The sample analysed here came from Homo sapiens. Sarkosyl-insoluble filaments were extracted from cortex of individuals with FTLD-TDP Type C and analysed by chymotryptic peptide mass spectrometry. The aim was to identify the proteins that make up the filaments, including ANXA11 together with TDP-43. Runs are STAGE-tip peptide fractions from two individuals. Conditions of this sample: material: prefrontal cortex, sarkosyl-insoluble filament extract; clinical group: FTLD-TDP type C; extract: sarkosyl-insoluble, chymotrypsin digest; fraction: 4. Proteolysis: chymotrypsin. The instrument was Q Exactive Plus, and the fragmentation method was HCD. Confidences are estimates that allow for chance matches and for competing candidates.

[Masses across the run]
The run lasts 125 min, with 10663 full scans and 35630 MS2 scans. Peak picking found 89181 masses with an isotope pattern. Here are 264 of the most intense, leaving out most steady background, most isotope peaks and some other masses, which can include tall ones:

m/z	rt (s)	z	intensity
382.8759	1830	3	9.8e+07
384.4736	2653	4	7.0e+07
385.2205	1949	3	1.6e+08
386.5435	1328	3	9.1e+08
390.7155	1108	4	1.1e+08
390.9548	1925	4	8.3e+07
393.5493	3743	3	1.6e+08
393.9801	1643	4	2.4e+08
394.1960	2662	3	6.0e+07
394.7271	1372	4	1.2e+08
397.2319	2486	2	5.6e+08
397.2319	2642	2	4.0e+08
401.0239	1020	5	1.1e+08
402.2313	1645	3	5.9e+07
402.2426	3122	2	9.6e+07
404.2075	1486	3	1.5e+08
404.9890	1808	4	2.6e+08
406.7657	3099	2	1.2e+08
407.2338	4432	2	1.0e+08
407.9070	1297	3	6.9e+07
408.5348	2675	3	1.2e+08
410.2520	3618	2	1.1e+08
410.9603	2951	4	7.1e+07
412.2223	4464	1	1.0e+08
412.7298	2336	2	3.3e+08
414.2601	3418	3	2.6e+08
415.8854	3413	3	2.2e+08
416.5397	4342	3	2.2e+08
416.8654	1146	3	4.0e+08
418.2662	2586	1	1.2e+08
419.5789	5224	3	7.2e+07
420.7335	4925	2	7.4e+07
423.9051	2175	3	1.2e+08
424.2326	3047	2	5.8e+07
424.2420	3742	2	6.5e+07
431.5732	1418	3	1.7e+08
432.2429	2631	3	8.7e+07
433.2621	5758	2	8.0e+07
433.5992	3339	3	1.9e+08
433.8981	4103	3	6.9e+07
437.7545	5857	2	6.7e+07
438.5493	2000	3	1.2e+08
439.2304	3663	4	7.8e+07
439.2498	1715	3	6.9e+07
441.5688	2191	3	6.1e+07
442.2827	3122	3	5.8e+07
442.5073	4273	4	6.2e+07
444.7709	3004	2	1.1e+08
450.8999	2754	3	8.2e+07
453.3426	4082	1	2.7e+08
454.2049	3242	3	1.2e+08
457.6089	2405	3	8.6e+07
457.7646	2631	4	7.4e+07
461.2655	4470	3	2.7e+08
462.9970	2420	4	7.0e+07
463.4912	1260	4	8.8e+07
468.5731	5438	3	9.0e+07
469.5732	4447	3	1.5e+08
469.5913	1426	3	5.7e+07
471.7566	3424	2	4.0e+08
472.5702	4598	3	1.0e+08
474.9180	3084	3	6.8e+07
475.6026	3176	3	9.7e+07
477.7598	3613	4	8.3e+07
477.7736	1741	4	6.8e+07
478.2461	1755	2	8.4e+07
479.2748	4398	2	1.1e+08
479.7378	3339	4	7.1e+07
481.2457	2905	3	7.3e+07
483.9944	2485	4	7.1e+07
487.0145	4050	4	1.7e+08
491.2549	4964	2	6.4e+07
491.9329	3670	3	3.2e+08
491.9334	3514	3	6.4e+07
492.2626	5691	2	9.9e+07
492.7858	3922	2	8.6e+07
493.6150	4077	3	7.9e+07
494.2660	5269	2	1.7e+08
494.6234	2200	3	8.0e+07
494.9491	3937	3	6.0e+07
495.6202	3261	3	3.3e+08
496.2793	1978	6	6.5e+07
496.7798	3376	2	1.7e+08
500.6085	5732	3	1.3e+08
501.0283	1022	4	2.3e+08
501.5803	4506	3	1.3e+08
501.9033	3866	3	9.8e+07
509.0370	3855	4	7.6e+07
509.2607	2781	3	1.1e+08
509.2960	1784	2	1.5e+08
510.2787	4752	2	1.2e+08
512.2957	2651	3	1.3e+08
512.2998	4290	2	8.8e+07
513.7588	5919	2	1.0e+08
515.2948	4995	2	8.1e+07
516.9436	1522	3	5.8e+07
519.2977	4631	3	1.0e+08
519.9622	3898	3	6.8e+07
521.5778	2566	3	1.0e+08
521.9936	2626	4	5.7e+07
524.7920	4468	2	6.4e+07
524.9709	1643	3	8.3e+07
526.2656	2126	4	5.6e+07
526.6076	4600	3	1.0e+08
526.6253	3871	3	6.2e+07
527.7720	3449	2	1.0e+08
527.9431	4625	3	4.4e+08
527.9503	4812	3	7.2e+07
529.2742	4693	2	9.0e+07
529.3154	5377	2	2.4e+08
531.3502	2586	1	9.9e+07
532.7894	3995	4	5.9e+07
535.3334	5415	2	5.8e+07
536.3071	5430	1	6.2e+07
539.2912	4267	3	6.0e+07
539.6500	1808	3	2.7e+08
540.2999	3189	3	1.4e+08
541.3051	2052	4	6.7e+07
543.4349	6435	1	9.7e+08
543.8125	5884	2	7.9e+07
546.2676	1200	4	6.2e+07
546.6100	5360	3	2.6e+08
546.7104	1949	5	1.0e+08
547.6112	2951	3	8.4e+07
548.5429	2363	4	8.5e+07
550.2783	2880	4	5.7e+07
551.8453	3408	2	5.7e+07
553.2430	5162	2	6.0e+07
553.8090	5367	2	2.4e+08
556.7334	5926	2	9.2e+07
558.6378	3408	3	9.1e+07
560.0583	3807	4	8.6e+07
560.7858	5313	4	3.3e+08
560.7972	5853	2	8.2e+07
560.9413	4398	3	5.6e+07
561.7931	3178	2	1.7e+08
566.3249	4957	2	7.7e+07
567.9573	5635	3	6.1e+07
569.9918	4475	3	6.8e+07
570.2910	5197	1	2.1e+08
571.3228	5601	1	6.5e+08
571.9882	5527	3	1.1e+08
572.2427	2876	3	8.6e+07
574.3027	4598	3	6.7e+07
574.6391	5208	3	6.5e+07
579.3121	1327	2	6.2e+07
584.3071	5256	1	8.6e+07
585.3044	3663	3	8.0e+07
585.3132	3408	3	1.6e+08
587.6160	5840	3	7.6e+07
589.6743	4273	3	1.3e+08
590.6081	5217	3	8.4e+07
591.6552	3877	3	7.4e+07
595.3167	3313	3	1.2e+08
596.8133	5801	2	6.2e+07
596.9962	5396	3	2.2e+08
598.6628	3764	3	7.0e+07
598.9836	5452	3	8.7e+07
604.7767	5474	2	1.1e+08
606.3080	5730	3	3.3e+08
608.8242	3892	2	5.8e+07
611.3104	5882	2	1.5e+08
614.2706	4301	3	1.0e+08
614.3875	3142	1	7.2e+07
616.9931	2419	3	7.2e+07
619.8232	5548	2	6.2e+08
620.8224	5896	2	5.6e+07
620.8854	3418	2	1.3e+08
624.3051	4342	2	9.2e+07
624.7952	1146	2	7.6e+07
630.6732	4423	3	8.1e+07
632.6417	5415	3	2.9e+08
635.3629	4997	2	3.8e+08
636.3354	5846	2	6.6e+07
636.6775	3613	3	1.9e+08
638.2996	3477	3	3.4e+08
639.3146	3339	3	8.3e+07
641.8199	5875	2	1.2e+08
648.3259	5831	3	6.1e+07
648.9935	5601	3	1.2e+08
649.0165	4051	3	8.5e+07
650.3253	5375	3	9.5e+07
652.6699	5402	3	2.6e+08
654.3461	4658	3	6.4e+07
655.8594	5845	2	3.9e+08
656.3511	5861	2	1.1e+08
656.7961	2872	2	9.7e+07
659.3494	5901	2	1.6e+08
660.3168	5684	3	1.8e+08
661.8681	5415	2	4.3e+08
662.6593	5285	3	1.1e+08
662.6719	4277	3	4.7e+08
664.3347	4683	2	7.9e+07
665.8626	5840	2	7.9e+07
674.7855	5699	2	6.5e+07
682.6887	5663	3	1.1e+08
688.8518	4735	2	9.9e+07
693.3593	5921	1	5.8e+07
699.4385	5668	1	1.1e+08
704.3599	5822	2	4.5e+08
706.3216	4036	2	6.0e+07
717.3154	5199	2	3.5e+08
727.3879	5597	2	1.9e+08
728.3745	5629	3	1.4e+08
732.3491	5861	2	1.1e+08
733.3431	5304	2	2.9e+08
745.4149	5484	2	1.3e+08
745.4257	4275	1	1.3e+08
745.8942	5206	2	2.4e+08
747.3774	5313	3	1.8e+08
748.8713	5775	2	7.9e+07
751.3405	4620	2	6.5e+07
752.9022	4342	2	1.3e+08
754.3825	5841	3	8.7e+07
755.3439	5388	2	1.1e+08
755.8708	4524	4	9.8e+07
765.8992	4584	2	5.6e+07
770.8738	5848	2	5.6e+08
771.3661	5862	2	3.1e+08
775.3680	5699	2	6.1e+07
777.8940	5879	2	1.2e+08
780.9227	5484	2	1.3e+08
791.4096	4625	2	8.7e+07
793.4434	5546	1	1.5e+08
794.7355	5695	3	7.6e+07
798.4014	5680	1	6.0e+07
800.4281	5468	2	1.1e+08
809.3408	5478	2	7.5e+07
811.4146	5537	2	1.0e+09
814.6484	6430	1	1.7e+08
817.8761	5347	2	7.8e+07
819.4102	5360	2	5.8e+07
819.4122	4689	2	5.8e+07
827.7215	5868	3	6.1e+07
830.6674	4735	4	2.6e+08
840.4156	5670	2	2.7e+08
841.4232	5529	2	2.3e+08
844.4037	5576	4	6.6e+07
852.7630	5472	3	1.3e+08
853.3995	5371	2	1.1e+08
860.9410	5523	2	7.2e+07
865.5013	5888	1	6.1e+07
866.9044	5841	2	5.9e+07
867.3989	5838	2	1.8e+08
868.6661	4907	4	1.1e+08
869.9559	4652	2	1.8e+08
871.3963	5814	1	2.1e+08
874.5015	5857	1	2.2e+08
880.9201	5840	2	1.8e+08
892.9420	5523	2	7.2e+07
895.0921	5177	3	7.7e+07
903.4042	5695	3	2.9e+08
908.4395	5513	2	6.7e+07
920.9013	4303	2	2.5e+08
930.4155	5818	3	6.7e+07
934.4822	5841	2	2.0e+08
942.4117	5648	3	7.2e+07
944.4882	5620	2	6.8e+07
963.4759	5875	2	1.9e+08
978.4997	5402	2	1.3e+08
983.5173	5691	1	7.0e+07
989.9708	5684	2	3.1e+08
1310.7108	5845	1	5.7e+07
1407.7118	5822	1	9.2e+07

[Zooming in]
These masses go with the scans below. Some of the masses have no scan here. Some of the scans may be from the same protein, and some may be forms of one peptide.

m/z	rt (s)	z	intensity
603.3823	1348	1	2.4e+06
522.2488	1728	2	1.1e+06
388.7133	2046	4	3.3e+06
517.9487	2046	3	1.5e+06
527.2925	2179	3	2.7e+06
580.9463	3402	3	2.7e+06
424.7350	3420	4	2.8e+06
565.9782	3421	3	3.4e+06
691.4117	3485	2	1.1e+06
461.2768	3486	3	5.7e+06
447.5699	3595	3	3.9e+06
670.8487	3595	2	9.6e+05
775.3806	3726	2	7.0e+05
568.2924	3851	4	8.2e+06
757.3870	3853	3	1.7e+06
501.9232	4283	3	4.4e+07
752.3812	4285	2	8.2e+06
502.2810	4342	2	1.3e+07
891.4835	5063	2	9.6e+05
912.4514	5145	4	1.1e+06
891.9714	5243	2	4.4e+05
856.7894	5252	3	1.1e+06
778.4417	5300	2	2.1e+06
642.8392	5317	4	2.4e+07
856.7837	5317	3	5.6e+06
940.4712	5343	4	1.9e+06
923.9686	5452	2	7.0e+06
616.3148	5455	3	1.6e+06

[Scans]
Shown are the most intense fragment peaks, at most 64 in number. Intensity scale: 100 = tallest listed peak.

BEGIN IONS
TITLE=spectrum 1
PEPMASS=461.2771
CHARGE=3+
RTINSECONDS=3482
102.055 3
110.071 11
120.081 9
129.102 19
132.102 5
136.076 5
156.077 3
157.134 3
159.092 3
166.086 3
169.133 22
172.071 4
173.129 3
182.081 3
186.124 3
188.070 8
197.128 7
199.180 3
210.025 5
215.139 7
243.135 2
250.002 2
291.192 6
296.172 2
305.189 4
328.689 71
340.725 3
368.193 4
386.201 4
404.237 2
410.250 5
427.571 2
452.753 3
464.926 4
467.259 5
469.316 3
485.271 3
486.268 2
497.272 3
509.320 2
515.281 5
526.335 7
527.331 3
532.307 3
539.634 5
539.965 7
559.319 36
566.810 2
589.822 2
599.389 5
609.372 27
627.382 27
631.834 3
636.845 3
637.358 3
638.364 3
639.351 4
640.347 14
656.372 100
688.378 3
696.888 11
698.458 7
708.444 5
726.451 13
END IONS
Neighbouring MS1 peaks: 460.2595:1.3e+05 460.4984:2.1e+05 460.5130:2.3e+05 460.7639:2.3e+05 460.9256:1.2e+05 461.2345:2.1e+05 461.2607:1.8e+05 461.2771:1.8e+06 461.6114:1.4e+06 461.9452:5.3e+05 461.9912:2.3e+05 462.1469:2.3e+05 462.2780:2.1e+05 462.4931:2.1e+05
Peak identities: 559.32 y5, 656.37 y6 +P, 328.69 y6 2+, 469.32 b5, 526.34 b6 +G, 627.38 b7 +T, 726.45 b8 +V, 386.20 y3-NH3, 638.36 y6-H2O, 639.35 y6-NH3, 609.37 b7-H2O, 305.19 b7-H2O 2+, 708.44 b8-H2O, 599.39 a7, 698.46 a8, 169.13 internal VP-CO, 197.13 internal VP, 410.25 internal PVGR, 509.32 internal PVGRV, 102.06 imm(E)
Assignment: KIGGIGTVPVGRVE
Probability correct: 90%
Protein: Elongation factor 1-alpha 1 (EEF1A1, P68104) (or a close relative)

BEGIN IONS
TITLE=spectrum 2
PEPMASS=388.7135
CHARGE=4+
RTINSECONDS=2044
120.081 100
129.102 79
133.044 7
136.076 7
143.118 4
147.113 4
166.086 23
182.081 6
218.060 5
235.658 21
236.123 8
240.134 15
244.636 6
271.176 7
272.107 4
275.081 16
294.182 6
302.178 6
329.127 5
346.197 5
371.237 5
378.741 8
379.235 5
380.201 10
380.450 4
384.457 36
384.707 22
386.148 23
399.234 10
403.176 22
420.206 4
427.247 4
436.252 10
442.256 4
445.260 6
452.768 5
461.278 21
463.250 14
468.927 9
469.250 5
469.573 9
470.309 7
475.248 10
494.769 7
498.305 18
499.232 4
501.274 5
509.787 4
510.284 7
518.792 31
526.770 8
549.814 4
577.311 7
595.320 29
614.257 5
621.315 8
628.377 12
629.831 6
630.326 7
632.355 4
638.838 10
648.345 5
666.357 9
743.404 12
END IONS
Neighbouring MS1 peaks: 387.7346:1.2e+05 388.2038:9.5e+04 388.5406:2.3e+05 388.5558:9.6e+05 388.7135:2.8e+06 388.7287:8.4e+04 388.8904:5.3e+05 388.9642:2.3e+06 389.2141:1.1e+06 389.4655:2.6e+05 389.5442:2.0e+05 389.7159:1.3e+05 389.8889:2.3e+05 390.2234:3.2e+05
Peak identities: 166.09 y1 +F, 294.18 y2 +K, 461.28 y7 2+, 518.79 y8 2+ +D, 346.20 y8 3+, 632.36 y11 2+ +GGI, 475.25 y12 3+ +C(+57.02), 403.18 b4, 629.83 b11 2+, 452.77 y7-NH3 2+, 509.79 y8-H2O 2+, 510.28 y8-NH3 2+, 272.11 b2-NH3, 329.13 b3-NH3, 386.15 b4-NH3, 499.23 b5-NH3, 614.26 b6-NH3, 621.32 b11-NH3 2+, 384.46 parent-NH3 4+, 218.06 internal C(+57.02)G, 275.08 internal C(+57.02)GG, 371.24 internal RTI, 501.27 internal DKRT, 120.08 imm(F), 133.04 imm(C(cam)), 384.71 parent-NH3 4+ isotope
Assignment: KC(+57.02)GGIDKRTIEKF
Probability correct: 99%
Protein: Elongation factor 1-alpha 1 (EEF1A1, P68104) (or a close relative)
Further peaks fit a co-eluting peptide: LREVAGTRVY, charge 3, m/z 388.56; its peaks: 182.08 y1, 399.23 b3, 498.31 b4, 595.32 y5, 666.36 y6

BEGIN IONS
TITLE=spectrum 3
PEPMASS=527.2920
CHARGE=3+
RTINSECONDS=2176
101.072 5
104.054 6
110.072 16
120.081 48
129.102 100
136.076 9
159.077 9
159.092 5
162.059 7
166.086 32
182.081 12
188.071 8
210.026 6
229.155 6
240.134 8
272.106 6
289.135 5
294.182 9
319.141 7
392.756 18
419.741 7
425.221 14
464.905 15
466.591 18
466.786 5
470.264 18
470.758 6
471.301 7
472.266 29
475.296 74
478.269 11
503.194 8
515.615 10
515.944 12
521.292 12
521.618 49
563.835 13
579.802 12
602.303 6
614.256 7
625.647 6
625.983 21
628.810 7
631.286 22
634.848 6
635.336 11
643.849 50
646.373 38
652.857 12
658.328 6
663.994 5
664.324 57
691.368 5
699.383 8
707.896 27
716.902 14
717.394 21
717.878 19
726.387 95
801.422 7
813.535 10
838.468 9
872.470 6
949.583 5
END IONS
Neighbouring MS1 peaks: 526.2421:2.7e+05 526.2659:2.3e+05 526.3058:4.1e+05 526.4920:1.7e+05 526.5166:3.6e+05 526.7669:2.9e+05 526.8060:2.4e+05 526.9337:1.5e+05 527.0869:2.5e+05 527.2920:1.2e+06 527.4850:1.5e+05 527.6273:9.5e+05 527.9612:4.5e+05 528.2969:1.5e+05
Compared with scan 2, this peptide measures about 28.03 Da heavier. The peaks in common include scan 2's y1 and y2. Moved by the same mass, divided by the ion's charge: scan 2's b11 2+ to 643.85, y7 2+ to 475.30, y11 2+ to 646.37.
Peak identities: 166.09 y1 +F, 294.18 y2 +K, 949.58 y7, 475.30 y7 2+, 646.37 y11 2+, 726.39 y12 2+ +C(+57.02), 289.14 b2 +KC(+57.02), 631.29 b6, 472.27 b8 2+ +KR(+28.03), 643.85 b11 2+ +TIE, 707.90 b12 2+ +K, 466.79 y7-NH3 2+, 717.88 y12-NH3 2+, 272.11 b2-NH3, 614.26 b6-NH3, 634.85 b11-H2O 2+, 635.34 b11-NH3 2+, 699.38 b12-NH3 2+, 521.29 parent-H2O 3+, 521.62 parent-NH3 3+, 120.08 imm(F)
Assignment: KC(+57.02)GGIDKR(+28.03)TIEKF
Probability correct: 75%
Other contenders: KC(+57.02)GGIDK(+28.03)RTIEKF, 15%
Same sequence; the site is what is uncertain.
Protein: Elongation factor 1-alpha 1 (EEF1A1, P68104) (or a close relative)

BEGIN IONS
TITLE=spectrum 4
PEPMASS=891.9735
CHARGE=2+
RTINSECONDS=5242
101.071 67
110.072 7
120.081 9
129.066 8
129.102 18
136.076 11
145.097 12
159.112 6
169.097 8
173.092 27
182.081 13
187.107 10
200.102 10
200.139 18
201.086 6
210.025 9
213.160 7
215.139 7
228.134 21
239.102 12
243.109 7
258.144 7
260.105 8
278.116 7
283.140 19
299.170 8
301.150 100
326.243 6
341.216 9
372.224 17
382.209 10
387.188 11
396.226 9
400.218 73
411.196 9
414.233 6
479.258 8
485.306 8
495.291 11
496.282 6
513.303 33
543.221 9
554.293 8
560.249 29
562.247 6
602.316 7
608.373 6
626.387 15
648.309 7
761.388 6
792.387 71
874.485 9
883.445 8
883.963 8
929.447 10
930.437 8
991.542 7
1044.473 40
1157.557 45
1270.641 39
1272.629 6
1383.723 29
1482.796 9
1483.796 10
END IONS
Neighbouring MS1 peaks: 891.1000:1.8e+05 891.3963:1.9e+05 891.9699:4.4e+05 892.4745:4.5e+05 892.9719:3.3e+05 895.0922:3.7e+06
Peak identities: 182.08 y1 +Y, 239.10 y2 +G, 792.39 y8, 929.45 y9 +H, 1044.47 y10 +N(+0.98), 1157.56 y11 +L, 1270.64 y12 +I, 1383.72 y13 +I, 1482.80 y14 +V, 173.09 b2 +TA, 301.15 b3 +Q, 400.22 b4 +V, 513.30 b5 +I, 626.39 b6 +I, 496.28 b9 2+ +LN(+0.98)H, 283.14 b3-H2O, 382.21 b4-H2O, 495.29 b5-H2O, 608.37 b6-H2O, 145.10 a2, 372.22 a4, 485.31 a5, 129.07 internal AG, 200.10 internal AQ, 200.14 internal QV-CO, 213.16 internal VI, 228.13 internal QV, 299.17 internal AQV, 326.24 internal VII, 341.22 internal QVI, 396.23 internal PGQI, 479.26 internal ILN(+0.98)H, 554.29 internal PGQISA, 101.07 imm(Q), 110.07 imm(H), 136.08 imm(Y), 1483.80 y14 isotope
Assignment: TAQVIILN(+0.98)HPGQISAGY
Probability correct: 98%
Protein: Elongation factor 1-alpha 1 (EEF1A1, P68104) (or a close relative)

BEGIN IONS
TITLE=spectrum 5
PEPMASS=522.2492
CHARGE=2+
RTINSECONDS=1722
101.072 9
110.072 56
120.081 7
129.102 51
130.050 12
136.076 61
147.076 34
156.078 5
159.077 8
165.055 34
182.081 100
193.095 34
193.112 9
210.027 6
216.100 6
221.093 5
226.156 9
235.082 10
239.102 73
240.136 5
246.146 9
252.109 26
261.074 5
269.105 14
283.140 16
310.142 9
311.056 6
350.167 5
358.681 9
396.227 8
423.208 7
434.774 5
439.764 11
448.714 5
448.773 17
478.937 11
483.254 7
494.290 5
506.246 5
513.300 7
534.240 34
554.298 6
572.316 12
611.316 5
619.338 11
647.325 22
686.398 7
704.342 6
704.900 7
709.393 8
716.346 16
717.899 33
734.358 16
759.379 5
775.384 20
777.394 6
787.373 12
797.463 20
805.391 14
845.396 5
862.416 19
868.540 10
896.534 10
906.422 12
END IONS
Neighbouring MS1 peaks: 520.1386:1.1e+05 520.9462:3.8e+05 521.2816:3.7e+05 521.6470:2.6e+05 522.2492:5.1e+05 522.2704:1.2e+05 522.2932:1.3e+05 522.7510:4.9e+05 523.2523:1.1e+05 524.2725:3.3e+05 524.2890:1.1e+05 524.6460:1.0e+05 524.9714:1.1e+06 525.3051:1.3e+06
Peak identities: 182.08 y1 +Y, 239.10 y2 +G, 310.14 y3 +A, 252.11 b2 +NH, 534.24 b5 +PGQ, 647.33 b6 +I, 734.36 b7 +S, 805.39 b8 +A, 862.42 b9 +G, 221.09 y2-H2O, 235.08 b2-NH3, 716.35 b7-H2O, 358.68 b7-H2O 2+, 845.40 b9-NH3, 506.25 a5, 777.39 a8, 159.08 internal SA, 216.10 internal SAG, 283.14 internal PGQ, 396.23 internal PGQI, 483.25 internal PGQIS, 101.07 imm(Q), 110.07 imm(H), 136.08 imm(Y)
Assignment: NHPGQISAGY
Probability correct: 99%
Protein: Elongation factor 1-alpha 1 (EEF1A1, P68104) (or a close relative)

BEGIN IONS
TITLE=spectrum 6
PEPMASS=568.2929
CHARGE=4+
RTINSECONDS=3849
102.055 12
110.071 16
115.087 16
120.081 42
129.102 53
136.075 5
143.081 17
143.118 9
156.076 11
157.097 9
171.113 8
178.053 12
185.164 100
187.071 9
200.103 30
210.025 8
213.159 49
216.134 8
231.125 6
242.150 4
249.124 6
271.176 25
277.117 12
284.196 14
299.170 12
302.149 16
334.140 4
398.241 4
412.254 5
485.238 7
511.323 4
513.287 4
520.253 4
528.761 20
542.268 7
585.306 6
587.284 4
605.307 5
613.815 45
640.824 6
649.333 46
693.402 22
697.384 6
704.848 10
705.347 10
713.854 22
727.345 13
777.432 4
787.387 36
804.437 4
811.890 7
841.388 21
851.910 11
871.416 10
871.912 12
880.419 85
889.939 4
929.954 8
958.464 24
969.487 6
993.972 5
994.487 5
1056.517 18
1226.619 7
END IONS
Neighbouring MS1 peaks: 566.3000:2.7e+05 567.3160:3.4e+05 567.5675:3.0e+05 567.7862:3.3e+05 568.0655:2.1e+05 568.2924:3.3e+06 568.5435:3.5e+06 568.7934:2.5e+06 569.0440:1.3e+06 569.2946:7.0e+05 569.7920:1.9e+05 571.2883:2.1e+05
Peak identities: 156.08 y1 +H, 542.27 y4 +TRE, 727.35 y6 +GQ, 841.39 y7 +N, 969.49 y8 +K, 1056.52 y9 +S, 528.76 y9 2+, 585.31 y10 2+ +I, 1226.62 y11 +G, 613.82 y11 2+, 649.33 y12 2+ +A, 713.85 y13 2+ +E, 787.39 y14 2+ +F, 851.91 y15 2+ +E, 880.42 y16 2+ +G, 587.28 y16 3+, 929.95 y17 2+ +V, 958.46 y18 2+ +G, 213.16 b2 +IV, 284.20 b3 +A, 412.25 b5 +AG, 511.32 b6 +V, 697.38 b8 +GE, 520.25 y9-NH3 2+, 640.82 y12-NH3 2+, 704.85 y13-H2O 2+, 705.35 y13-NH3 2+, 871.42 y16-H2O 2+, 871.91 y16-NH3 2+, 185.16 a2, 115.09 internal AA-CO, 129.10 internal GV-CO, 143.08 internal AA, 143.12 internal VA-CO, 157.10 internal GV, 171.11 internal VA, 187.07 internal GE, 200.10 internal AAG, 216.13 internal SK, 242.15 internal VAA, 249.12 internal EF-CO, 277.12 internal EF, 299.17 internal VAAG, 334.14 internal GEF, 102.06 imm(E), 110.07 imm(H), 120.08 imm(F)
Assignment: IVAAGVGEFEAGISKNGQTREH
Probability correct: 99%
Protein: Elongation factor 1-alpha 1 (EEF1A1, P68104) (or a close relative)

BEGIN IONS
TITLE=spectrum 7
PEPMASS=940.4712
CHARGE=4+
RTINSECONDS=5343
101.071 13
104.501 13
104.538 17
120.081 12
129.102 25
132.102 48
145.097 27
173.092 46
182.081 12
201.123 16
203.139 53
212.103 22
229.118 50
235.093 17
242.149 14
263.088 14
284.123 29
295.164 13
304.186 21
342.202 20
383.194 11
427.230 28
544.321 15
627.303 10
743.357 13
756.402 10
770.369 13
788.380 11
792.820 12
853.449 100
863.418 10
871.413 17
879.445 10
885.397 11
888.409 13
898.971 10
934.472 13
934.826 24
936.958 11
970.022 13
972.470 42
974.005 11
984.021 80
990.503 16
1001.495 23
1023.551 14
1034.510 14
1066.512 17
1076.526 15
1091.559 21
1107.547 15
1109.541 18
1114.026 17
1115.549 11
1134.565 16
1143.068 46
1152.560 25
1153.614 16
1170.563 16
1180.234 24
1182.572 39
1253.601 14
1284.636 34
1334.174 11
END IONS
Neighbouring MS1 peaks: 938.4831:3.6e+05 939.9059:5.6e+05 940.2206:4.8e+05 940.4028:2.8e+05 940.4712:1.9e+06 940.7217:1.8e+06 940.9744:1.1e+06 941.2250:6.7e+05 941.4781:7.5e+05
Peak identities: 132.10 y1 +L, 203.14 y2 +A, 304.19 y3 +T, 990.50 y9, 1091.56 y10 +T, 229.12 b2 +LD, 342.20 b3 +L, 1107.55 b21 2+, 1143.07 b22 2+ +A, 1284.64 b25 2+ +PAD, 1076.53 b31 3+, 1109.54 b32 3+ +V, 1134.57 b22-NH3 2+, 201.12 a2, 284.12 internal PAD, 383.19 internal PADV, 101.07 imm(Q), 120.08 imm(F)
Assignment: LDLPNSGGEAQAKKLGNNC(+57.02)VFAPADVTSEKDVQTAL selected as M+1
Probability correct: 85%
Protein: 3-hydroxyacyl-CoA dehydrogenase type-2 (HSD17B10, Q99714)

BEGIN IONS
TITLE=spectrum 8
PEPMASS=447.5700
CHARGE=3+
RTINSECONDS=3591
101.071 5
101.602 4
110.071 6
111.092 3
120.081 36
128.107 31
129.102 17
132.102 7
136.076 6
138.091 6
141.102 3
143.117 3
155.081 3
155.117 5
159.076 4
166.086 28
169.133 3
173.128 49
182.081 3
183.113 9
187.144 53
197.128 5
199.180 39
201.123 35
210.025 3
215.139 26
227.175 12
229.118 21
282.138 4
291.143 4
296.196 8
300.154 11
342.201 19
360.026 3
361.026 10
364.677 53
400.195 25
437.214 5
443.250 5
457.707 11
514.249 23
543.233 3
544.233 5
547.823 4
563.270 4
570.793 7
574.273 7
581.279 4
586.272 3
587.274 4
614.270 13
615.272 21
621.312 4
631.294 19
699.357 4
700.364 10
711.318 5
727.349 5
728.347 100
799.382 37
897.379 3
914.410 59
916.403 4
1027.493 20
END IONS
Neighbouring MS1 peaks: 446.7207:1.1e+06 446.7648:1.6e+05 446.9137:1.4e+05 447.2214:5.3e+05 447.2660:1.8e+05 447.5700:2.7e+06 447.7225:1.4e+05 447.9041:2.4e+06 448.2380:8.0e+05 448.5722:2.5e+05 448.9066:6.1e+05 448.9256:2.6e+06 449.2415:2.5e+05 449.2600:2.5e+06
Peak identities: 166.09 y1 +F, 437.21 y3 +RD, 574.27 y4 +H, 631.29 y5 +G, 728.35 y6 +P, 364.68 y6 2+, 799.38 y7 +A, 400.20 y7 2+, 914.41 y8 +D, 457.71 y8 2+, 1027.49 y9 +I, 514.25 y9 2+, 570.79 y10 2+ +I, 621.31 y11 2+ +T, 201.12 b2 +VT, 614.27 y5-NH3, 711.32 y6-NH3, 897.38 y8-NH3, 183.11 b2-H2O, 296.20 b3-H2O, 173.13 a2, 155.08 internal PG, 187.14 internal TI-CO, 197.13 internal TI-H2O, 199.18 internal II-CO, 215.14 internal TI, 227.18 internal II, 229.12 internal ID, 300.15 internal IDA, 342.20 internal IID, 443.25 internal TIID, 563.27 internal PGHRD, 110.07 imm(H), 120.08 imm(F)
Assignment: VTIIDAPGHRDF
Probability correct: 99%
Protein: Elongation factor 1-alpha 1 (EEF1A1, P68104) (or a close relative)

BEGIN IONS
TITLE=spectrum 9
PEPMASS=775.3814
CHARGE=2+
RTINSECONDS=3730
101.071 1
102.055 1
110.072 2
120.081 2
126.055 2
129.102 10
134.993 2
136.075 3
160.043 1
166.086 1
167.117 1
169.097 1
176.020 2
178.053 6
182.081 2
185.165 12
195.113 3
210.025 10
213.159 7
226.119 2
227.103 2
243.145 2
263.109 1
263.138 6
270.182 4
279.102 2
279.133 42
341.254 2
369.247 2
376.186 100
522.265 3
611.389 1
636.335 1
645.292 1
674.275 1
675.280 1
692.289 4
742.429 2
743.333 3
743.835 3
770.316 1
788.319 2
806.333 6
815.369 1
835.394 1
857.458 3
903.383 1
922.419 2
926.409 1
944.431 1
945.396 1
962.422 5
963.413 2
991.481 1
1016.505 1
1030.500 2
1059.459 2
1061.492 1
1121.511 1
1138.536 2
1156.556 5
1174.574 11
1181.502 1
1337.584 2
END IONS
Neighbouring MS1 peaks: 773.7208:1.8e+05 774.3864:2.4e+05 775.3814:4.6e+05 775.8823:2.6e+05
Peak identities: 182.08 y1 +Y, 279.13 y2 +P, 376.19 y3 +P, 1181.50 y10, 1337.58 y12 +GV, 213.16 b2 +IV, 270.18 b3 +G, 369.25 b4 +V, 611.39 b6 +NK, 742.43 b7 +M, 857.46 b8 +D, 1174.57 b11 +STE, 1156.56 b11-H2O, 185.17 a2, 341.25 a4, 167.12 internal PP-CO, 195.11 internal PP, 227.10 internal EP, 243.15 internal NK, 102.06 imm(E), 136.08 imm(Y)
Assignment: IVGVNKMDSTEPPY
Probability correct: 99%
Protein: Elongation factor 1-alpha 1 (EEF1A1, P68104) (or a close relative)

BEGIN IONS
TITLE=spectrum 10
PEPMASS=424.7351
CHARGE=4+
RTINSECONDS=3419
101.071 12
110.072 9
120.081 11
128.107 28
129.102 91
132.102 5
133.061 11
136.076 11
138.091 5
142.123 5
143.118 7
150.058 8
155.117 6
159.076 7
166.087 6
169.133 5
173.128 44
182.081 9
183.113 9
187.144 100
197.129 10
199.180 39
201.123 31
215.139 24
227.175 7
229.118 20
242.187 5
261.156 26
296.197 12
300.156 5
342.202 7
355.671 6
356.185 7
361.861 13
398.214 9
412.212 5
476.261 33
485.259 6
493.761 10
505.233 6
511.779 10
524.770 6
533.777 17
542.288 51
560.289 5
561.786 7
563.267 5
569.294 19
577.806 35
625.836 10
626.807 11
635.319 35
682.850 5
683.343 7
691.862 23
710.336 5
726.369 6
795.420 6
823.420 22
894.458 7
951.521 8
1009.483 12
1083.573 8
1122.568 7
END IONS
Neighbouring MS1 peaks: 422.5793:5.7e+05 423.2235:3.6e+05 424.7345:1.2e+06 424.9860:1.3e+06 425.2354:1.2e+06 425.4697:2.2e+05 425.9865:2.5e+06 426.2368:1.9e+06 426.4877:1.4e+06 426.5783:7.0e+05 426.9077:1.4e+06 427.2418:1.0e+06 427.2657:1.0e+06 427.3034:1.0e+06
Compared with scan 8, this peptide measures about 355.22 Da heavier. Recurring here: scan 8's b2. Moved by the same mass, divided by the ion's charge: scan 8's y6 to 1083.57 (y9 here), y6 2+ to 542.29 (y9 2+ here), y7 2+ to 577.81 (y10 2+ here), y8 2+ to 635.32 (y11 2+ here), y9 2+ to 691.86 (y12 2+ here).
Peak identities: 133.06 y1 +N, 261.16 y2 +K, 493.76 y8 2+, 1083.57 y9 +P, 542.29 y9 2+, 361.86 y9 3+, 577.81 y10 2+ +A, 635.32 y11 2+ +D, 691.86 y12 2+ +I, 201.12 b2 +VT, 533.78 y9-NH3 2+, 569.29 y10-NH3 2+, 626.81 y11-NH3 2+, 682.85 y12-H2O 2+, 683.34 y12-NH3 2+, 183.11 b2-H2O, 296.20 b3-H2O, 173.13 a2, 300.16 internal IDA, 342.20 internal IID, 563.27 internal PGHRD, 710.34 internal PGHRDF, 110.07 imm(H), 120.08 imm(F)
Assignment: VTIIDAPGHRDFIKN
Probability correct: 99%
Protein: Elongation factor 1-alpha 1 (EEF1A1, P68104) (or a close relative)

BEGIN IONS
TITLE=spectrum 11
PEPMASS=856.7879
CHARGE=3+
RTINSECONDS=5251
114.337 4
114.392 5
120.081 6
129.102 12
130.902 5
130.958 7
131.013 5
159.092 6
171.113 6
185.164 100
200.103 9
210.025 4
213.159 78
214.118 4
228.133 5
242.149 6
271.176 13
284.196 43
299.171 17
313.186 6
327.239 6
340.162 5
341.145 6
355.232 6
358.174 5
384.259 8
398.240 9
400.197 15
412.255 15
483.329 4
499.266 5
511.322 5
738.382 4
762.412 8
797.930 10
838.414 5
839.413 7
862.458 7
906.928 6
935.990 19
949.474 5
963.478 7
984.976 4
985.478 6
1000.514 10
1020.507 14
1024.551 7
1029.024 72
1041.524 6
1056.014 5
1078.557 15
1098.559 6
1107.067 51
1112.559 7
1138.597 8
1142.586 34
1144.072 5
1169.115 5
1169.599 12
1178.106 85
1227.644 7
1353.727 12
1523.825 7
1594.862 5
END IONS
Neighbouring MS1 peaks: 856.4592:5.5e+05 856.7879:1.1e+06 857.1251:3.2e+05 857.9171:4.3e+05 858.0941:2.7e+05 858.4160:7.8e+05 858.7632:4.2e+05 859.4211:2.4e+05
Peak identities: 1024.55 y9, 1138.60 y10 +N, 1353.73 y12 +SK, 1523.83 y14 +GI, 762.41 y14 2+, 1594.86 y15 +A, 797.93 y15 2+, 862.46 y16 2+ +E, 935.99 y17 2+ +F, 1000.51 y18 2+ +E, 1029.02 y19 2+ +G, 1078.56 y20 2+ +V, 1107.07 y21 2+ +G, 1142.59 y22 2+ +A, 1178.11 y23 2+ +A, 1227.64 y24 2+ +V, 213.16 b2 +IV, 284.20 b3 +A, 355.23 b4 +A, 412.26 b5 +G, 511.32 b6 +V, 1020.51 y19-NH3 2+, 1098.56 y21-NH3 2+, 1169.60 y23-NH3 2+, 185.16 a2, 327.24 a4, 384.26 a5, 483.33 a6, 171.11 internal VA, 200.10 internal AAG, 214.12 internal GVG, 228.13 internal AGV, 242.15 internal VAA, 299.17 internal VAAG, 120.08 imm(F)
Assignment: IVAAGVGEFEAGISKNGQTREHALL selected as M+1
Probability correct: 99%
Protein: Elongation factor 1-alpha 1 (EEF1A1, P68104) (or a close relative)

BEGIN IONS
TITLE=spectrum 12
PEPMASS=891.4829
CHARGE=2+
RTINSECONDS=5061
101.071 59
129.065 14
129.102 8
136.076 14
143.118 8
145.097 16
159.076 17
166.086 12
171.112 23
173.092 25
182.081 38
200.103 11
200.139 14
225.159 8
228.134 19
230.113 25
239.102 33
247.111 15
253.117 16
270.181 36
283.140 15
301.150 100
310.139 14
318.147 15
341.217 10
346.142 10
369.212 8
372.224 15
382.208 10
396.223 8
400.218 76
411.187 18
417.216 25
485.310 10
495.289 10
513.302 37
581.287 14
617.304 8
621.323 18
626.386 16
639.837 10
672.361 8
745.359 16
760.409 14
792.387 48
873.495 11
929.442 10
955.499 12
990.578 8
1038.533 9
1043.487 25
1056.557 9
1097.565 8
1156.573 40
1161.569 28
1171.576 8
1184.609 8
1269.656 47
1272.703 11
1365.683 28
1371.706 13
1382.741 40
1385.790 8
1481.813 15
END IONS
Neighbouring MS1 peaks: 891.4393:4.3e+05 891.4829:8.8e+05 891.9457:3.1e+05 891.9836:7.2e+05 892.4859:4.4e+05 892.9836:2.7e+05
Against scan 4, the neutral mass is about 0.98 Da lighter. Shared peaks include that scan's b3, b4, b5, b6, y1, y2, y8 and y9. Moved by the same mass: that scan's y10 to 1043.49, y11 to 1156.57, y12 to 1269.66, y13 to 1382.74, y14 to 1481.81.
Peak identities: 182.08 y1 +Y, 239.10 y2 +G, 310.14 y3 +A, 792.39 y8, 929.44 y9 +H, 1043.49 y10 +N, 1156.57 y11 +L, 1269.66 y12 +I, 1382.74 y13 +I, 1481.81 y14 +V, 173.09 b2 +TA, 301.15 b3 +Q, 400.22 b4 +V, 513.30 b5 +I, 626.39 b6 +I, 990.58 b9 +LNH, 1272.70 b12 +PGQ, 1385.79 b13 +I, 283.14 b3-H2O, 382.21 b4-H2O, 495.29 b5-H2O, 145.10 a2, 372.22 a4, 485.31 a5, 129.07 internal AG, 159.08 internal SA, 200.10 internal AQ, 200.14 internal QV-CO, 228.13 internal QV, 341.22 internal QVI, 396.22 internal PGQI, 101.07 imm(Q), 136.08 imm(Y)
Assignment: TAQVIILNHPGQISAGY
Probability correct: 99%
Protein: Elongation factor 1-alpha 1 (EEF1A1, P68104) (or a close relative)
Further peaks fit a co-eluting peptide: VAVM(+15.99)PPHIGDQPLTGAY, charge 2, m/z 891.44; its peaks: 171.11 b2, 253.12 y2, 270.18 b3, 411.19 y4, 417.22 b4, 621.32 y6, 1161.57 b11, 1171.58 y11, 1365.68 y13, 1371.71 b13

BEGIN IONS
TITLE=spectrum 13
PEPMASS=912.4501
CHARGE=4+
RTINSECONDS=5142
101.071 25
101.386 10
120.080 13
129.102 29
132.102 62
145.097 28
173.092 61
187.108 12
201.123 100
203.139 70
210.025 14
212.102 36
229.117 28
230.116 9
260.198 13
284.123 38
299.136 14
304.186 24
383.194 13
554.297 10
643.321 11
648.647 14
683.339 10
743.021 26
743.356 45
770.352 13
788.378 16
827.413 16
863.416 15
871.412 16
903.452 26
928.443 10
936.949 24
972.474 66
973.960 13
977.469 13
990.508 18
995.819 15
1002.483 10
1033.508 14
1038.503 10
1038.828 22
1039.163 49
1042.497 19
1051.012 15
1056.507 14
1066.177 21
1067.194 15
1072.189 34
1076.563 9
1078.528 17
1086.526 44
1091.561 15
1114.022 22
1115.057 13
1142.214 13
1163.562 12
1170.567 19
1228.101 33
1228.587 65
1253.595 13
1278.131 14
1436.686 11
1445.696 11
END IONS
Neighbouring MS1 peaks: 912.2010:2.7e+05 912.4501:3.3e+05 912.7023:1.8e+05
Peak identities: 132.10 y1 +L, 203.14 y2 +A, 304.19 y3 +T, 990.51 y9, 1091.56 y10 +T, 229.12 b2 +DL, 977.47 b19 2+, 1051.01 b20 2+ +F, 1086.53 b21 2+ +A, 1170.57 b23 2+ +PA, 1038.83 b30 3+, 1042.50 b20-NH3 2+, 201.12 a2, 284.12 internal PAD, 299.14 internal PNS, 383.19 internal PADV, 101.07 imm(Q), 120.08 imm(F), 1039.16 b30 3+ isotope
Assignment: DLPNSGGEAQAKKLGNNC(+57.02)VFAPADVTSEKDVQTAL selected as M+2
Probability correct: 90%
Protein: 3-hydroxyacyl-CoA dehydrogenase type-2 (HSD17B10, Q99714)

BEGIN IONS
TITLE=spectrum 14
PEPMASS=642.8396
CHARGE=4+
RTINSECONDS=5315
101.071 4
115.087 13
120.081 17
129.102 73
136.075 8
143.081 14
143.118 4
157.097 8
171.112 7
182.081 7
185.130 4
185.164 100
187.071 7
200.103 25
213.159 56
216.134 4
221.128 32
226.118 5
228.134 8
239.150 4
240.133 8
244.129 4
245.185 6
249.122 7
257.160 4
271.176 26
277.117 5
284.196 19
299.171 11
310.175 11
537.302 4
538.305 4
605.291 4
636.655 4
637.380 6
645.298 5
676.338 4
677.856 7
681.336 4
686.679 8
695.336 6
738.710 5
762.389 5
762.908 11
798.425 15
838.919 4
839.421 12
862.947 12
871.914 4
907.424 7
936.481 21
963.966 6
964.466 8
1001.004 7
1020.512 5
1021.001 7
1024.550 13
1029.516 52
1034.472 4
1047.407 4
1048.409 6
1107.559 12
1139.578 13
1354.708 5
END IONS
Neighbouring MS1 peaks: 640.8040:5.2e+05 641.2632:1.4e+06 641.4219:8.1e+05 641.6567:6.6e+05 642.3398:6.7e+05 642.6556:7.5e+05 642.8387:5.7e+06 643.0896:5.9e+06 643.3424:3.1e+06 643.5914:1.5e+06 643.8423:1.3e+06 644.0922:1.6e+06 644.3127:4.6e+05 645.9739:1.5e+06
Against scan 6, the neutral mass is about 298.19 Da heavier. Recurring here: scan 6's b2 and b3. Moved by the same mass, divided by the ion's charge: that scan's y7 to 1139.58 (y10 here), y9 to 1354.71 (y12 here), y9 2+ to 677.86 (y12 2+ here), y11 2+ to 762.91 (y14 2+ here), y12 2+ to 798.43 (y15 2+ here).
Peak identities: 245.19 y2 +LL, 1024.55 y9, 1139.58 y10 +N(+0.98), 1354.71 y12 +SK, 677.86 y12 2+, 762.91 y14 2+ +GI, 798.43 y15 2+ +A, 862.95 y16 2+ +E, 936.48 y17 2+ +F, 1001.00 y18 2+ +E, 1029.52 y19 2+ +G, 686.68 y19 3+, 1107.56 y21 2+ +GV, 738.71 y21 3+, 762.39 y22 3+ +A, 213.16 b2 +IV, 284.20 b3 +A, 1020.51 y19-H2O 2+, 1021.00 y19-NH3 2+, 185.16 a2, 115.09 internal AA-CO, 129.10 internal GV-CO, 143.08 internal AA, 143.12 internal VA-CO, 157.10 internal GV, 171.11 internal VA, 187.07 internal GE, 200.10 internal AAG, 216.13 internal SK, 228.13 internal AGV, 244.13 internal KN(+0.98), 249.12 internal EF-CO, 277.12 internal EF, 299.17 internal VAAG, 101.07 imm(Q), 120.08 imm(F)
Assignment: IVAAGVGEFEAGISKN(+0.98)GQTREHALL
Probability correct: 98%
Protein: Elongation factor 1-alpha 1 (EEF1A1, P68104) (or a close relative)

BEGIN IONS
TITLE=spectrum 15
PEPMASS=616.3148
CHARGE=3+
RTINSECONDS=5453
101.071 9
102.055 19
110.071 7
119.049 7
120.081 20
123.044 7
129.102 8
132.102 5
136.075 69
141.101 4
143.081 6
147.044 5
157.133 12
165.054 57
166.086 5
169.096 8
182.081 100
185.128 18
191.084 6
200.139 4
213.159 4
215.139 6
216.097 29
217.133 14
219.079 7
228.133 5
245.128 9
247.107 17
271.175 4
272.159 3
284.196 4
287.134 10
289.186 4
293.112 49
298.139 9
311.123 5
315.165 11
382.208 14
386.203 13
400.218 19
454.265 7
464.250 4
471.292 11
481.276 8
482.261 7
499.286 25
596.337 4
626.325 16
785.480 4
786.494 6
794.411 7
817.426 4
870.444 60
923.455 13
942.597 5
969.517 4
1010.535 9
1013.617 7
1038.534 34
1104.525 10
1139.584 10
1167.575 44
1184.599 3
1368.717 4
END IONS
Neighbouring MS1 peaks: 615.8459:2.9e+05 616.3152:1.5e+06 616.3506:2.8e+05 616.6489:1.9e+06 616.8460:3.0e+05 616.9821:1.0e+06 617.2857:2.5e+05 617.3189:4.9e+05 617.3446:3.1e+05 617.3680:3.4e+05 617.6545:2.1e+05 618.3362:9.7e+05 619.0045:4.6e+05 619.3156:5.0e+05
Peak identities: 182.08 y1 +Y, 311.12 y2 +E, 1104.53 y10, 185.13 b2 +LA, 272.16 b3 +S, 400.22 b4 +Q, 499.29 b5 +V, 596.34 b6 +P, 1368.72 b13, 293.11 y2-H2O, 382.21 b4-H2O, 481.28 b5-H2O, 482.26 b5-NH3, 157.13 a2, 471.29 a5, 287.13 internal ASQ, 298.14 internal PAE, 315.17 internal SQV, 386.20 internal ASQV, 626.33 internal PSRLGD, 101.07 imm(Q), 102.06 imm(E), 120.08 imm(F), 136.08 imm(Y)
Assignment: LASQVPFPSRLGDPAEY
Probability correct: 99%
Protein: 3-hydroxyacyl-CoA dehydrogenase type-2 (HSD17B10, Q99714)

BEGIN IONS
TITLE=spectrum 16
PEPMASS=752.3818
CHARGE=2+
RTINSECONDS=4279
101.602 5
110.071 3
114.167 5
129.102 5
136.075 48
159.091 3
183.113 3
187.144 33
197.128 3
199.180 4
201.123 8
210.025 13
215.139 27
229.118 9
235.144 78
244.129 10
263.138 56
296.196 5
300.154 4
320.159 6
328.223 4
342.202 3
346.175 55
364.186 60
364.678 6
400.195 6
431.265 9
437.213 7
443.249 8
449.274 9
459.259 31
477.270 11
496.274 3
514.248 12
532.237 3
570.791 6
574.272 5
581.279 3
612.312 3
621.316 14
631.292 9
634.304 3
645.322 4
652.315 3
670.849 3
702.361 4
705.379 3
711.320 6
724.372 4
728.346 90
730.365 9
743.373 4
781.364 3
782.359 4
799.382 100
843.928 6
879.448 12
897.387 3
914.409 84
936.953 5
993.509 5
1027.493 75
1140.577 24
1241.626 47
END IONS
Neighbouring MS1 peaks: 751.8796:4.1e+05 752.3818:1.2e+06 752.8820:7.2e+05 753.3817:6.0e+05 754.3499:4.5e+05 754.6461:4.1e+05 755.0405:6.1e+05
Relative to scan 8, this peptide measures about 163.06 Da heavier. Recurring here: that scan's y6 2+, y7, y7 2+, y8, y9, y9 2+, y10 2+ and y11 2+. Moved by the same mass: scan 8's b2 to 364.19 (b3 here).
Peak identities: 437.21 y3 +RDF, 574.27 y4 +H, 631.29 y5 +G, 728.35 y6 +P, 364.68 y6 2+, 799.38 y7 +A, 400.20 y7 2+, 914.41 y8 +D, 1027.49 y9 +I, 514.25 y9 2+, 1140.58 y10 +I, 570.79 y10 2+, 1241.63 y11 +T, 621.32 y11 2+, 670.85 y12 2+ +V, 263.14 b2 +YV, 364.19 b3 +T, 477.27 b4 +I, 705.38 b6 +ID, 711.32 y6-NH3, 782.36 y7-NH3, 897.39 y8-NH3, 612.31 y11-H2O 2+, 346.18 b3-H2O, 459.26 b4-H2O, 235.14 a2, 449.27 a4, 743.37 parent-H2O 2+, 183.11 internal VT-H2O, 187.14 internal TI-CO, 197.13 internal TI-H2O, 201.12 internal VT, 215.14 internal TI, 229.12 internal ID, 300.15 internal IDA, 328.22 internal TII, 342.20 internal IID, 443.25 internal TIID, 110.07 imm(H), 136.08 imm(Y)
Assignment: YVTIIDAPGHRDF
Probability correct: 99%
Protein: Elongation factor 1-alpha 1 (EEF1A1, P68104) (or a close relative)

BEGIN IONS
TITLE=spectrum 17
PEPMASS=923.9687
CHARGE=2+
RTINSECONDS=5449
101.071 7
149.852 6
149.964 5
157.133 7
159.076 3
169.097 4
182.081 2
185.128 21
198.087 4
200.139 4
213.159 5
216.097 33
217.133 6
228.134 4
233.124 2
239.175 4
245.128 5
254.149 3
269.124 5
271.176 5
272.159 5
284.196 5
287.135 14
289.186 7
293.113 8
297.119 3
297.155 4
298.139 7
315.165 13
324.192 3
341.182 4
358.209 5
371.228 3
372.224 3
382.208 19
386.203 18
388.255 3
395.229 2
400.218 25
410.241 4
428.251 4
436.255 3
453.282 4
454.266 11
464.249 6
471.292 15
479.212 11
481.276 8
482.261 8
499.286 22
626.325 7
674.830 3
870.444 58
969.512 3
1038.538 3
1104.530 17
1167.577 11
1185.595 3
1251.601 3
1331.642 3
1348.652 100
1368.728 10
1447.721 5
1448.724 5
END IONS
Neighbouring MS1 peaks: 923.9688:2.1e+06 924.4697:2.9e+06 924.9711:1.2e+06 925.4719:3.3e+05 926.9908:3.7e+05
Same neutral mass as scan 15, at another charge and at about the same time. Shared peaks include scan 15's b2, b3, b4, b5, b13, y1 and y10.
Peak identities: 182.08 y1 +Y, 479.21 y4 +PAE, 1104.53 y10, 1251.60 y11 +F, 1348.65 y12 +P, 674.83 y12 2+, 1447.72 y13 +V, 185.13 b2 +LA, 272.16 b3 +S, 400.22 b4 +Q, 499.29 b5 +V, 1368.73 b13, 293.11 y2-H2O, 254.15 b3-H2O, 382.21 b4-H2O, 481.28 b5-H2O, 482.26 b5-NH3, 157.13 a2, 372.22 a4, 471.29 a5, 159.08 internal AS, 169.10 internal PA, 198.09 internal SQ-H2O, 200.14 internal QV-CO, 216.10 internal SQ, 217.13 internal PF-CO, 228.13 internal QV, 245.13 internal PF, 269.12 internal ASQ-H2O, 287.14 internal ASQ, 297.16 internal SQV-H2O, 298.14 internal PAE, 315.17 internal SQV, 386.20 internal ASQV, 626.33 internal PSRLGD, 101.07 imm(Q), 1448.72 y13 isotope
Assignment: LASQVPFPSRLGDPAEY
Probability correct: 99%
Protein: 3-hydroxyacyl-CoA dehydrogenase type-2 (HSD17B10, Q99714)

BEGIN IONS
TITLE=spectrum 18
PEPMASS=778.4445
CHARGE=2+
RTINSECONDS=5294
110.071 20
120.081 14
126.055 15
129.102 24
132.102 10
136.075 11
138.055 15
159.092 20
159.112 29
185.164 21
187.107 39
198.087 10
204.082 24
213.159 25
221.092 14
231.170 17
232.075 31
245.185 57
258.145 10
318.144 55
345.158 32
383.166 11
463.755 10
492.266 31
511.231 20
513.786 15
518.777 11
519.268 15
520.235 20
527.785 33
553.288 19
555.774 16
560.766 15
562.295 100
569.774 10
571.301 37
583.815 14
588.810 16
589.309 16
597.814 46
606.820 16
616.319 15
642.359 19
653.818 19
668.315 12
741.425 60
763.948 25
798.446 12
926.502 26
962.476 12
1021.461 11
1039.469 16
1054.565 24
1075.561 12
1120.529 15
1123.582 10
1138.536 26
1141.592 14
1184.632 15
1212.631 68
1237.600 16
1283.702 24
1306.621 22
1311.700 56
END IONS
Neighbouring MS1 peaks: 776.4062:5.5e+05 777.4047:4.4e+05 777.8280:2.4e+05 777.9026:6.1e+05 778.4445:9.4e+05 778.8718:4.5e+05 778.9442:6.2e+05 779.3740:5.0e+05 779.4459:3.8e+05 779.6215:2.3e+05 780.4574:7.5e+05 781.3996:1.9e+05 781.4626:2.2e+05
Peak identities: 132.10 y1 +L, 245.19 y2 +L, 642.36 b6, 741.43 b7 +V, 798.45 b8 +G, 926.50 b9 +Q, 463.76 b9 2+, 492.27 b10 2+ +G, 1054.57 b11 +A, 527.79 b11 2+, 1141.59 b12 +S, 571.30 b12 2+, 1212.63 b13 +A, 606.82 b13 2+, 1311.70 b14 +V, 518.78 b11-H2O 2+, 519.27 b11-NH3 2+, 1123.58 b12-H2O, 562.30 b12-H2O 2+, 597.81 b13-H2O 2+, 1184.63 a13, 1283.70 a14, 185.16 internal LV-CO, 213.16 internal LV, 258.15 internal SAV
Assignment: ATAERLVGQGASAVLL
Probability correct: 99%
Protein: 3-hydroxyacyl-CoA dehydrogenase type-2 (HSD17B10, Q99714)

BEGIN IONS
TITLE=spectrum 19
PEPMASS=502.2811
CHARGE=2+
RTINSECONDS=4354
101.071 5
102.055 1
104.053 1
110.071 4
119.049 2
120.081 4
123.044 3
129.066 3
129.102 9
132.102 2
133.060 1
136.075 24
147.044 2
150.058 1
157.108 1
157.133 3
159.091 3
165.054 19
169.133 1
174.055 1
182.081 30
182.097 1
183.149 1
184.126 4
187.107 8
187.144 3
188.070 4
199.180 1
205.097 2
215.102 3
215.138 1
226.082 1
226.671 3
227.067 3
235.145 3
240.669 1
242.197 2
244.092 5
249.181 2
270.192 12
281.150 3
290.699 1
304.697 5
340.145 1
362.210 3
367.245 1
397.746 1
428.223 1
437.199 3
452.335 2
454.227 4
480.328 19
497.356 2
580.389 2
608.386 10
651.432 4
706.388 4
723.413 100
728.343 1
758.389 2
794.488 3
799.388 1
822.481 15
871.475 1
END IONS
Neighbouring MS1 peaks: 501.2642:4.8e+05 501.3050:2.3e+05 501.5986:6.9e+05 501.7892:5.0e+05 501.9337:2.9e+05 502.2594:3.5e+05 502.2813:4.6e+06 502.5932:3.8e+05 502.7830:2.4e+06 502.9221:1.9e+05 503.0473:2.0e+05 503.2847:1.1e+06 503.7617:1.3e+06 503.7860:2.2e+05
Peak identities: 182.08 y1 +Y, 281.15 y2 +V, 270.19 b2 +RL, 367.25 b3 +P, 480.33 b4 +L, 240.67 b4 2+, 608.39 b5 +Q, 304.70 b5 2+, 723.41 b6 +D, 362.21 b6 2+, 822.48 b7 +V, 706.39 b6-NH3, 242.20 a2, 452.34 a4, 580.39 a5, 794.49 a7, 187.11 internal DV-CO, 215.10 internal DV, 244.09 internal QD, 454.23 internal PLQD, 101.07 imm(Q), 136.08 imm(Y)
Assignment: RLPLQDVY
Probability correct: 99%
Protein: Elongation factor 1-alpha 1 (EEF1A1, P68104) (or a close relative)

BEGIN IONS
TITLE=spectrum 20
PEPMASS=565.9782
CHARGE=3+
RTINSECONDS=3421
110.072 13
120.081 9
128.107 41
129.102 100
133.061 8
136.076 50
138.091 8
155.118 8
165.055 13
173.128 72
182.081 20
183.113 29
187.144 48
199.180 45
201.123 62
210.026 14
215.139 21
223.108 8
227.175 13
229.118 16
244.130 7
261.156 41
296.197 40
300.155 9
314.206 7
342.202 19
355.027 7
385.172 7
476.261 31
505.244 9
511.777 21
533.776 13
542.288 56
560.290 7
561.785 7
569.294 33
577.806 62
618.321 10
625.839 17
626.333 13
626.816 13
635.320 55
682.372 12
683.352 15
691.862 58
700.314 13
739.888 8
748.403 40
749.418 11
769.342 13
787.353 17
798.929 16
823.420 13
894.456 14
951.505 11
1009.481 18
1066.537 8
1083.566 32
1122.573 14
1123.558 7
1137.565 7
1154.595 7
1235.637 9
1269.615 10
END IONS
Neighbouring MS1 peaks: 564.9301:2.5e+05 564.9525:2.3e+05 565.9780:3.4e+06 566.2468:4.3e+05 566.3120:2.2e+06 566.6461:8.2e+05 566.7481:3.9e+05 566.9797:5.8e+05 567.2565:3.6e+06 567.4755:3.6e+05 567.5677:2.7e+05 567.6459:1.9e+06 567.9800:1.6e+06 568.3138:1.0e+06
Same neutral mass as scan 10, in a different charge state and at about the same time. Shared peaks include that scan's b2, y1, y2, y9, y9 2+, y10 2+, y11 2+ and y12 2+.
Peak identities: 133.06 y1 +N, 261.16 y2 +K, 1083.57 y9, 542.29 y9 2+, 1154.60 y10 +A, 577.81 y10 2+, 635.32 y11 2+ +D, 691.86 y12 2+ +I, 748.40 y13 2+ +I, 798.93 y14 2+ +T, 201.12 b2 +VT, 314.21 b3 +I, 244.13 y2-NH3, 618.32 y5-H2O, 1066.54 y9-NH3, 533.78 y9-NH3 2+, 569.29 y10-NH3 2+, 683.35 y12-NH3 2+, 739.89 y13-NH3 2+, 183.11 b2-H2O, 296.20 b3-H2O, 749.42 b8-H2O, 173.13 a2, 187.14 internal TI-CO, 199.18 internal II-CO, 215.14 internal TI, 227.18 internal II, 229.12 internal ID, 300.16 internal IDA, 342.20 internal IID, 110.07 imm(H), 120.08 imm(F)
Assignment: VTIIDAPGHRDFIKN
Probability correct: 99%
Protein: Elongation factor 1-alpha 1 (EEF1A1, P68104) (or a close relative)

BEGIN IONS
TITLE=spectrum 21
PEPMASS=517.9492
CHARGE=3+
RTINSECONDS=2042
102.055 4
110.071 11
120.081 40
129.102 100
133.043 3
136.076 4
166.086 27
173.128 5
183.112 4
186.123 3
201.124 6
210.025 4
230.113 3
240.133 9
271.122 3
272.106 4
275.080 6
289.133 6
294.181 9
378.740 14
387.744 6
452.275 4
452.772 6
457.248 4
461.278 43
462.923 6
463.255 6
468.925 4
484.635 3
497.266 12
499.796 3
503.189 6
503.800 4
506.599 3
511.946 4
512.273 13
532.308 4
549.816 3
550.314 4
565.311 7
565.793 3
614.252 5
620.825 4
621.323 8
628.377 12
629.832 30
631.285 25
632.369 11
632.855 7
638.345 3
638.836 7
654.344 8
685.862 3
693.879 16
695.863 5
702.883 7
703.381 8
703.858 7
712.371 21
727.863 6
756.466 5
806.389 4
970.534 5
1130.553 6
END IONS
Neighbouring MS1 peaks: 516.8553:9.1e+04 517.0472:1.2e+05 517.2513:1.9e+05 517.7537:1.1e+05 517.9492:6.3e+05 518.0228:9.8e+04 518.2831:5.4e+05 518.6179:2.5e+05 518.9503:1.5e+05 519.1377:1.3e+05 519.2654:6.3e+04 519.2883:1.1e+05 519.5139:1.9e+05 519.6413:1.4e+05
Same neutral mass as scan 2, at another charge and at about the same time. Shared peaks include scan 2's b11 2+, y1, y2 and y7 2+.
Peak identities: 166.09 y1 +F, 294.18 y2 +K, 461.28 y7 2+, 712.37 y12 2+, 289.13 b2 +KC(+57.02), 631.29 b6, 565.31 b10 2+, 629.83 b11 2+ +E, 693.88 b12 2+ +K, 452.28 y7-H2O 2+, 703.86 y12-NH3 2+, 271.12 b2-H2O, 272.11 b2-NH3, 620.83 b11-H2O 2+, 621.32 b11-NH3 2+, 511.95 parent-H2O 3+, 512.27 parent-NH3 3+, 275.08 internal C(+57.02)GG, 102.06 imm(E), 120.08 imm(F), 133.04 imm(C(cam))
Assignment: KC(+57.02)GGIDKRTIEKF
Probability correct: 99%
Protein: Elongation factor 1-alpha 1 (EEF1A1, P68104) (or a close relative)

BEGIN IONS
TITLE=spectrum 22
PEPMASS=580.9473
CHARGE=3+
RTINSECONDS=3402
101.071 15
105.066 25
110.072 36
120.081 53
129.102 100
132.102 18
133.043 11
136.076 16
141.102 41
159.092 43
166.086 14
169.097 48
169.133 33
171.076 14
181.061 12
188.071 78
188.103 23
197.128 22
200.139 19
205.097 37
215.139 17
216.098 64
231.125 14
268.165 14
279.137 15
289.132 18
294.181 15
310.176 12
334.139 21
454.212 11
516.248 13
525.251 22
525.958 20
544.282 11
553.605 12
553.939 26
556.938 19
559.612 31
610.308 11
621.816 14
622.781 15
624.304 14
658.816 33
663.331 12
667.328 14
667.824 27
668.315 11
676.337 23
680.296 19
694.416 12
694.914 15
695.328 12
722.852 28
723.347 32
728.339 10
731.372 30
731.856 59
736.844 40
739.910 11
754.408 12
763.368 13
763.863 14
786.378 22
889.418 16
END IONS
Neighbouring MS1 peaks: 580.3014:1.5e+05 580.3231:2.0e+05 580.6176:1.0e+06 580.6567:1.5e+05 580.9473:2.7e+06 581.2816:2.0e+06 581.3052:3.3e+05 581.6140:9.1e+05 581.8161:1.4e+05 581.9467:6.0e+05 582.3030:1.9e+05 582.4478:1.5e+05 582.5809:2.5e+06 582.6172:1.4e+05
Peak identities: 166.09 y1 +F, 294.18 y2 +K, 454.21 y3 +C(+57.02), 525.25 y4 +A, 622.78 y10 2+, 680.30 y11 2+ +D, 736.84 y12 2+ +L, 786.38 y13 2+ +V, 556.94 y14 3+ +P, 169.10 b2 +AP, 268.17 b3 +V, 728.34 y12-NH3 2+, 141.10 a2, 110.07 imm(H), 120.08 imm(F), 133.04 imm(C(cam))
Assignment: APVLDC(+57.02)HTAHIAC(+57.02)KF selected as M+1
Probability correct: 90%
Protein: Elongation factor 1-alpha 1 (EEF1A1, P68104)

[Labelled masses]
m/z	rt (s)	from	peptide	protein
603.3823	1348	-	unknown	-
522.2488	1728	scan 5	NHPGQISAGY	EEF1A1 (or a close relative)
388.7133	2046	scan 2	KC(+57.02)GGIDKRTIEKF	EEF1A1 (or a close relative)
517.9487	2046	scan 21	KC(+57.02)GGIDKRTIEKF	EEF1A1 (or a close relative)
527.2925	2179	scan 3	KC(+57.02)GGIDKR(+28.03)TIEKF (site uncertain)	EEF1A1 (or a close relative)
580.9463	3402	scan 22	APVLDC(+57.02)HTAHIAC(+57.02)KF selected as M+1	EEF1A1
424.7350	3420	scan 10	VTIIDAPGHRDFIKN	EEF1A1 (or a close relative)
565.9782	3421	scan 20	VTIIDAPGHRDFIKN	EEF1A1 (or a close relative)
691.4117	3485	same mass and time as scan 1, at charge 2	KIGGIGTVPVGRVE	EEF1A1 (or a close relative)
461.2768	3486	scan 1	KIGGIGTVPVGRVE	EEF1A1 (or a close relative)
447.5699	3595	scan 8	VTIIDAPGHRDF	EEF1A1 (or a close relative)
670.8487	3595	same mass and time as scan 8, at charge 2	VTIIDAPGHRDF	EEF1A1 (or a close relative)
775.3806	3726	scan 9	IVGVNKMDSTEPPY	EEF1A1 (or a close relative)
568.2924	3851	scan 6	IVAAGVGEFEAGISKNGQTREH	EEF1A1 (or a close relative)
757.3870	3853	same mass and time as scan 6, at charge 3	IVAAGVGEFEAGISKNGQTREH	EEF1A1 (or a close relative)
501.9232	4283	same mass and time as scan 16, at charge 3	YVTIIDAPGHRDF	EEF1A1 (or a close relative)
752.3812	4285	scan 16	YVTIIDAPGHRDF	EEF1A1 (or a close relative)
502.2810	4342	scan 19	RLPLQDVY	EEF1A1 (or a close relative)
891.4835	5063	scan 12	TAQVIILNHPGQISAGY	EEF1A1 (or a close relative)
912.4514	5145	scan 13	DLPNSGGEAQAKKLGNNC(+57.02)VFAPADVTSEKDVQTAL selected as M+2	HSD17B10
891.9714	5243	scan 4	TAQVIILN(+0.98)HPGQISAGY	EEF1A1 (or a close relative)
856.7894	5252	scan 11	IVAAGVGEFEAGISKNGQTREHALL selected as M+1	EEF1A1 (or a close relative)
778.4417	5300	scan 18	ATAERLVGQGASAVLL	HSD17B10
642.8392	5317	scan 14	IVAAGVGEFEAGISKN(+0.98)GQTREHALL	EEF1A1 (or a close relative)
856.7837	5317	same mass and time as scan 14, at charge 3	IVAAGVGEFEAGISKN(+0.98)GQTREHALL	EEF1A1 (or a close relative)
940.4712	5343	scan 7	LDLPNSGGEAQAKKLGNNC(+57.02)VFAPADVTSEKDVQTAL selected as M+1	HSD17B10
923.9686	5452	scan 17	LASQVPFPSRLGDPAEY	HSD17B10
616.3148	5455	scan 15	LASQVPFPSRLGDPAEY	HSD17B10

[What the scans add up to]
- Scans 1, 2, 3, 4, 5, 6, 8, 9, 10, 11, 12, 14, 16, 19, 20, 21 and 22: 12 peptides of Elongation factor 1-alpha 1 (EEF1A1, P68104). These scans cover residues 30-42, 86-101, 115-139, 149-162, 247-268 and 341-372 of its 462 residues. 11 of the peptides could also come from a close relative.
- Scans 7, 13, 15, 17 and 18: 4 peptides of 3-hydroxyacyl-CoA dehydrogenase type-2 (HSD17B10, Q99714). These scans cover residues 25-75 and 217-233 of its 261 residues.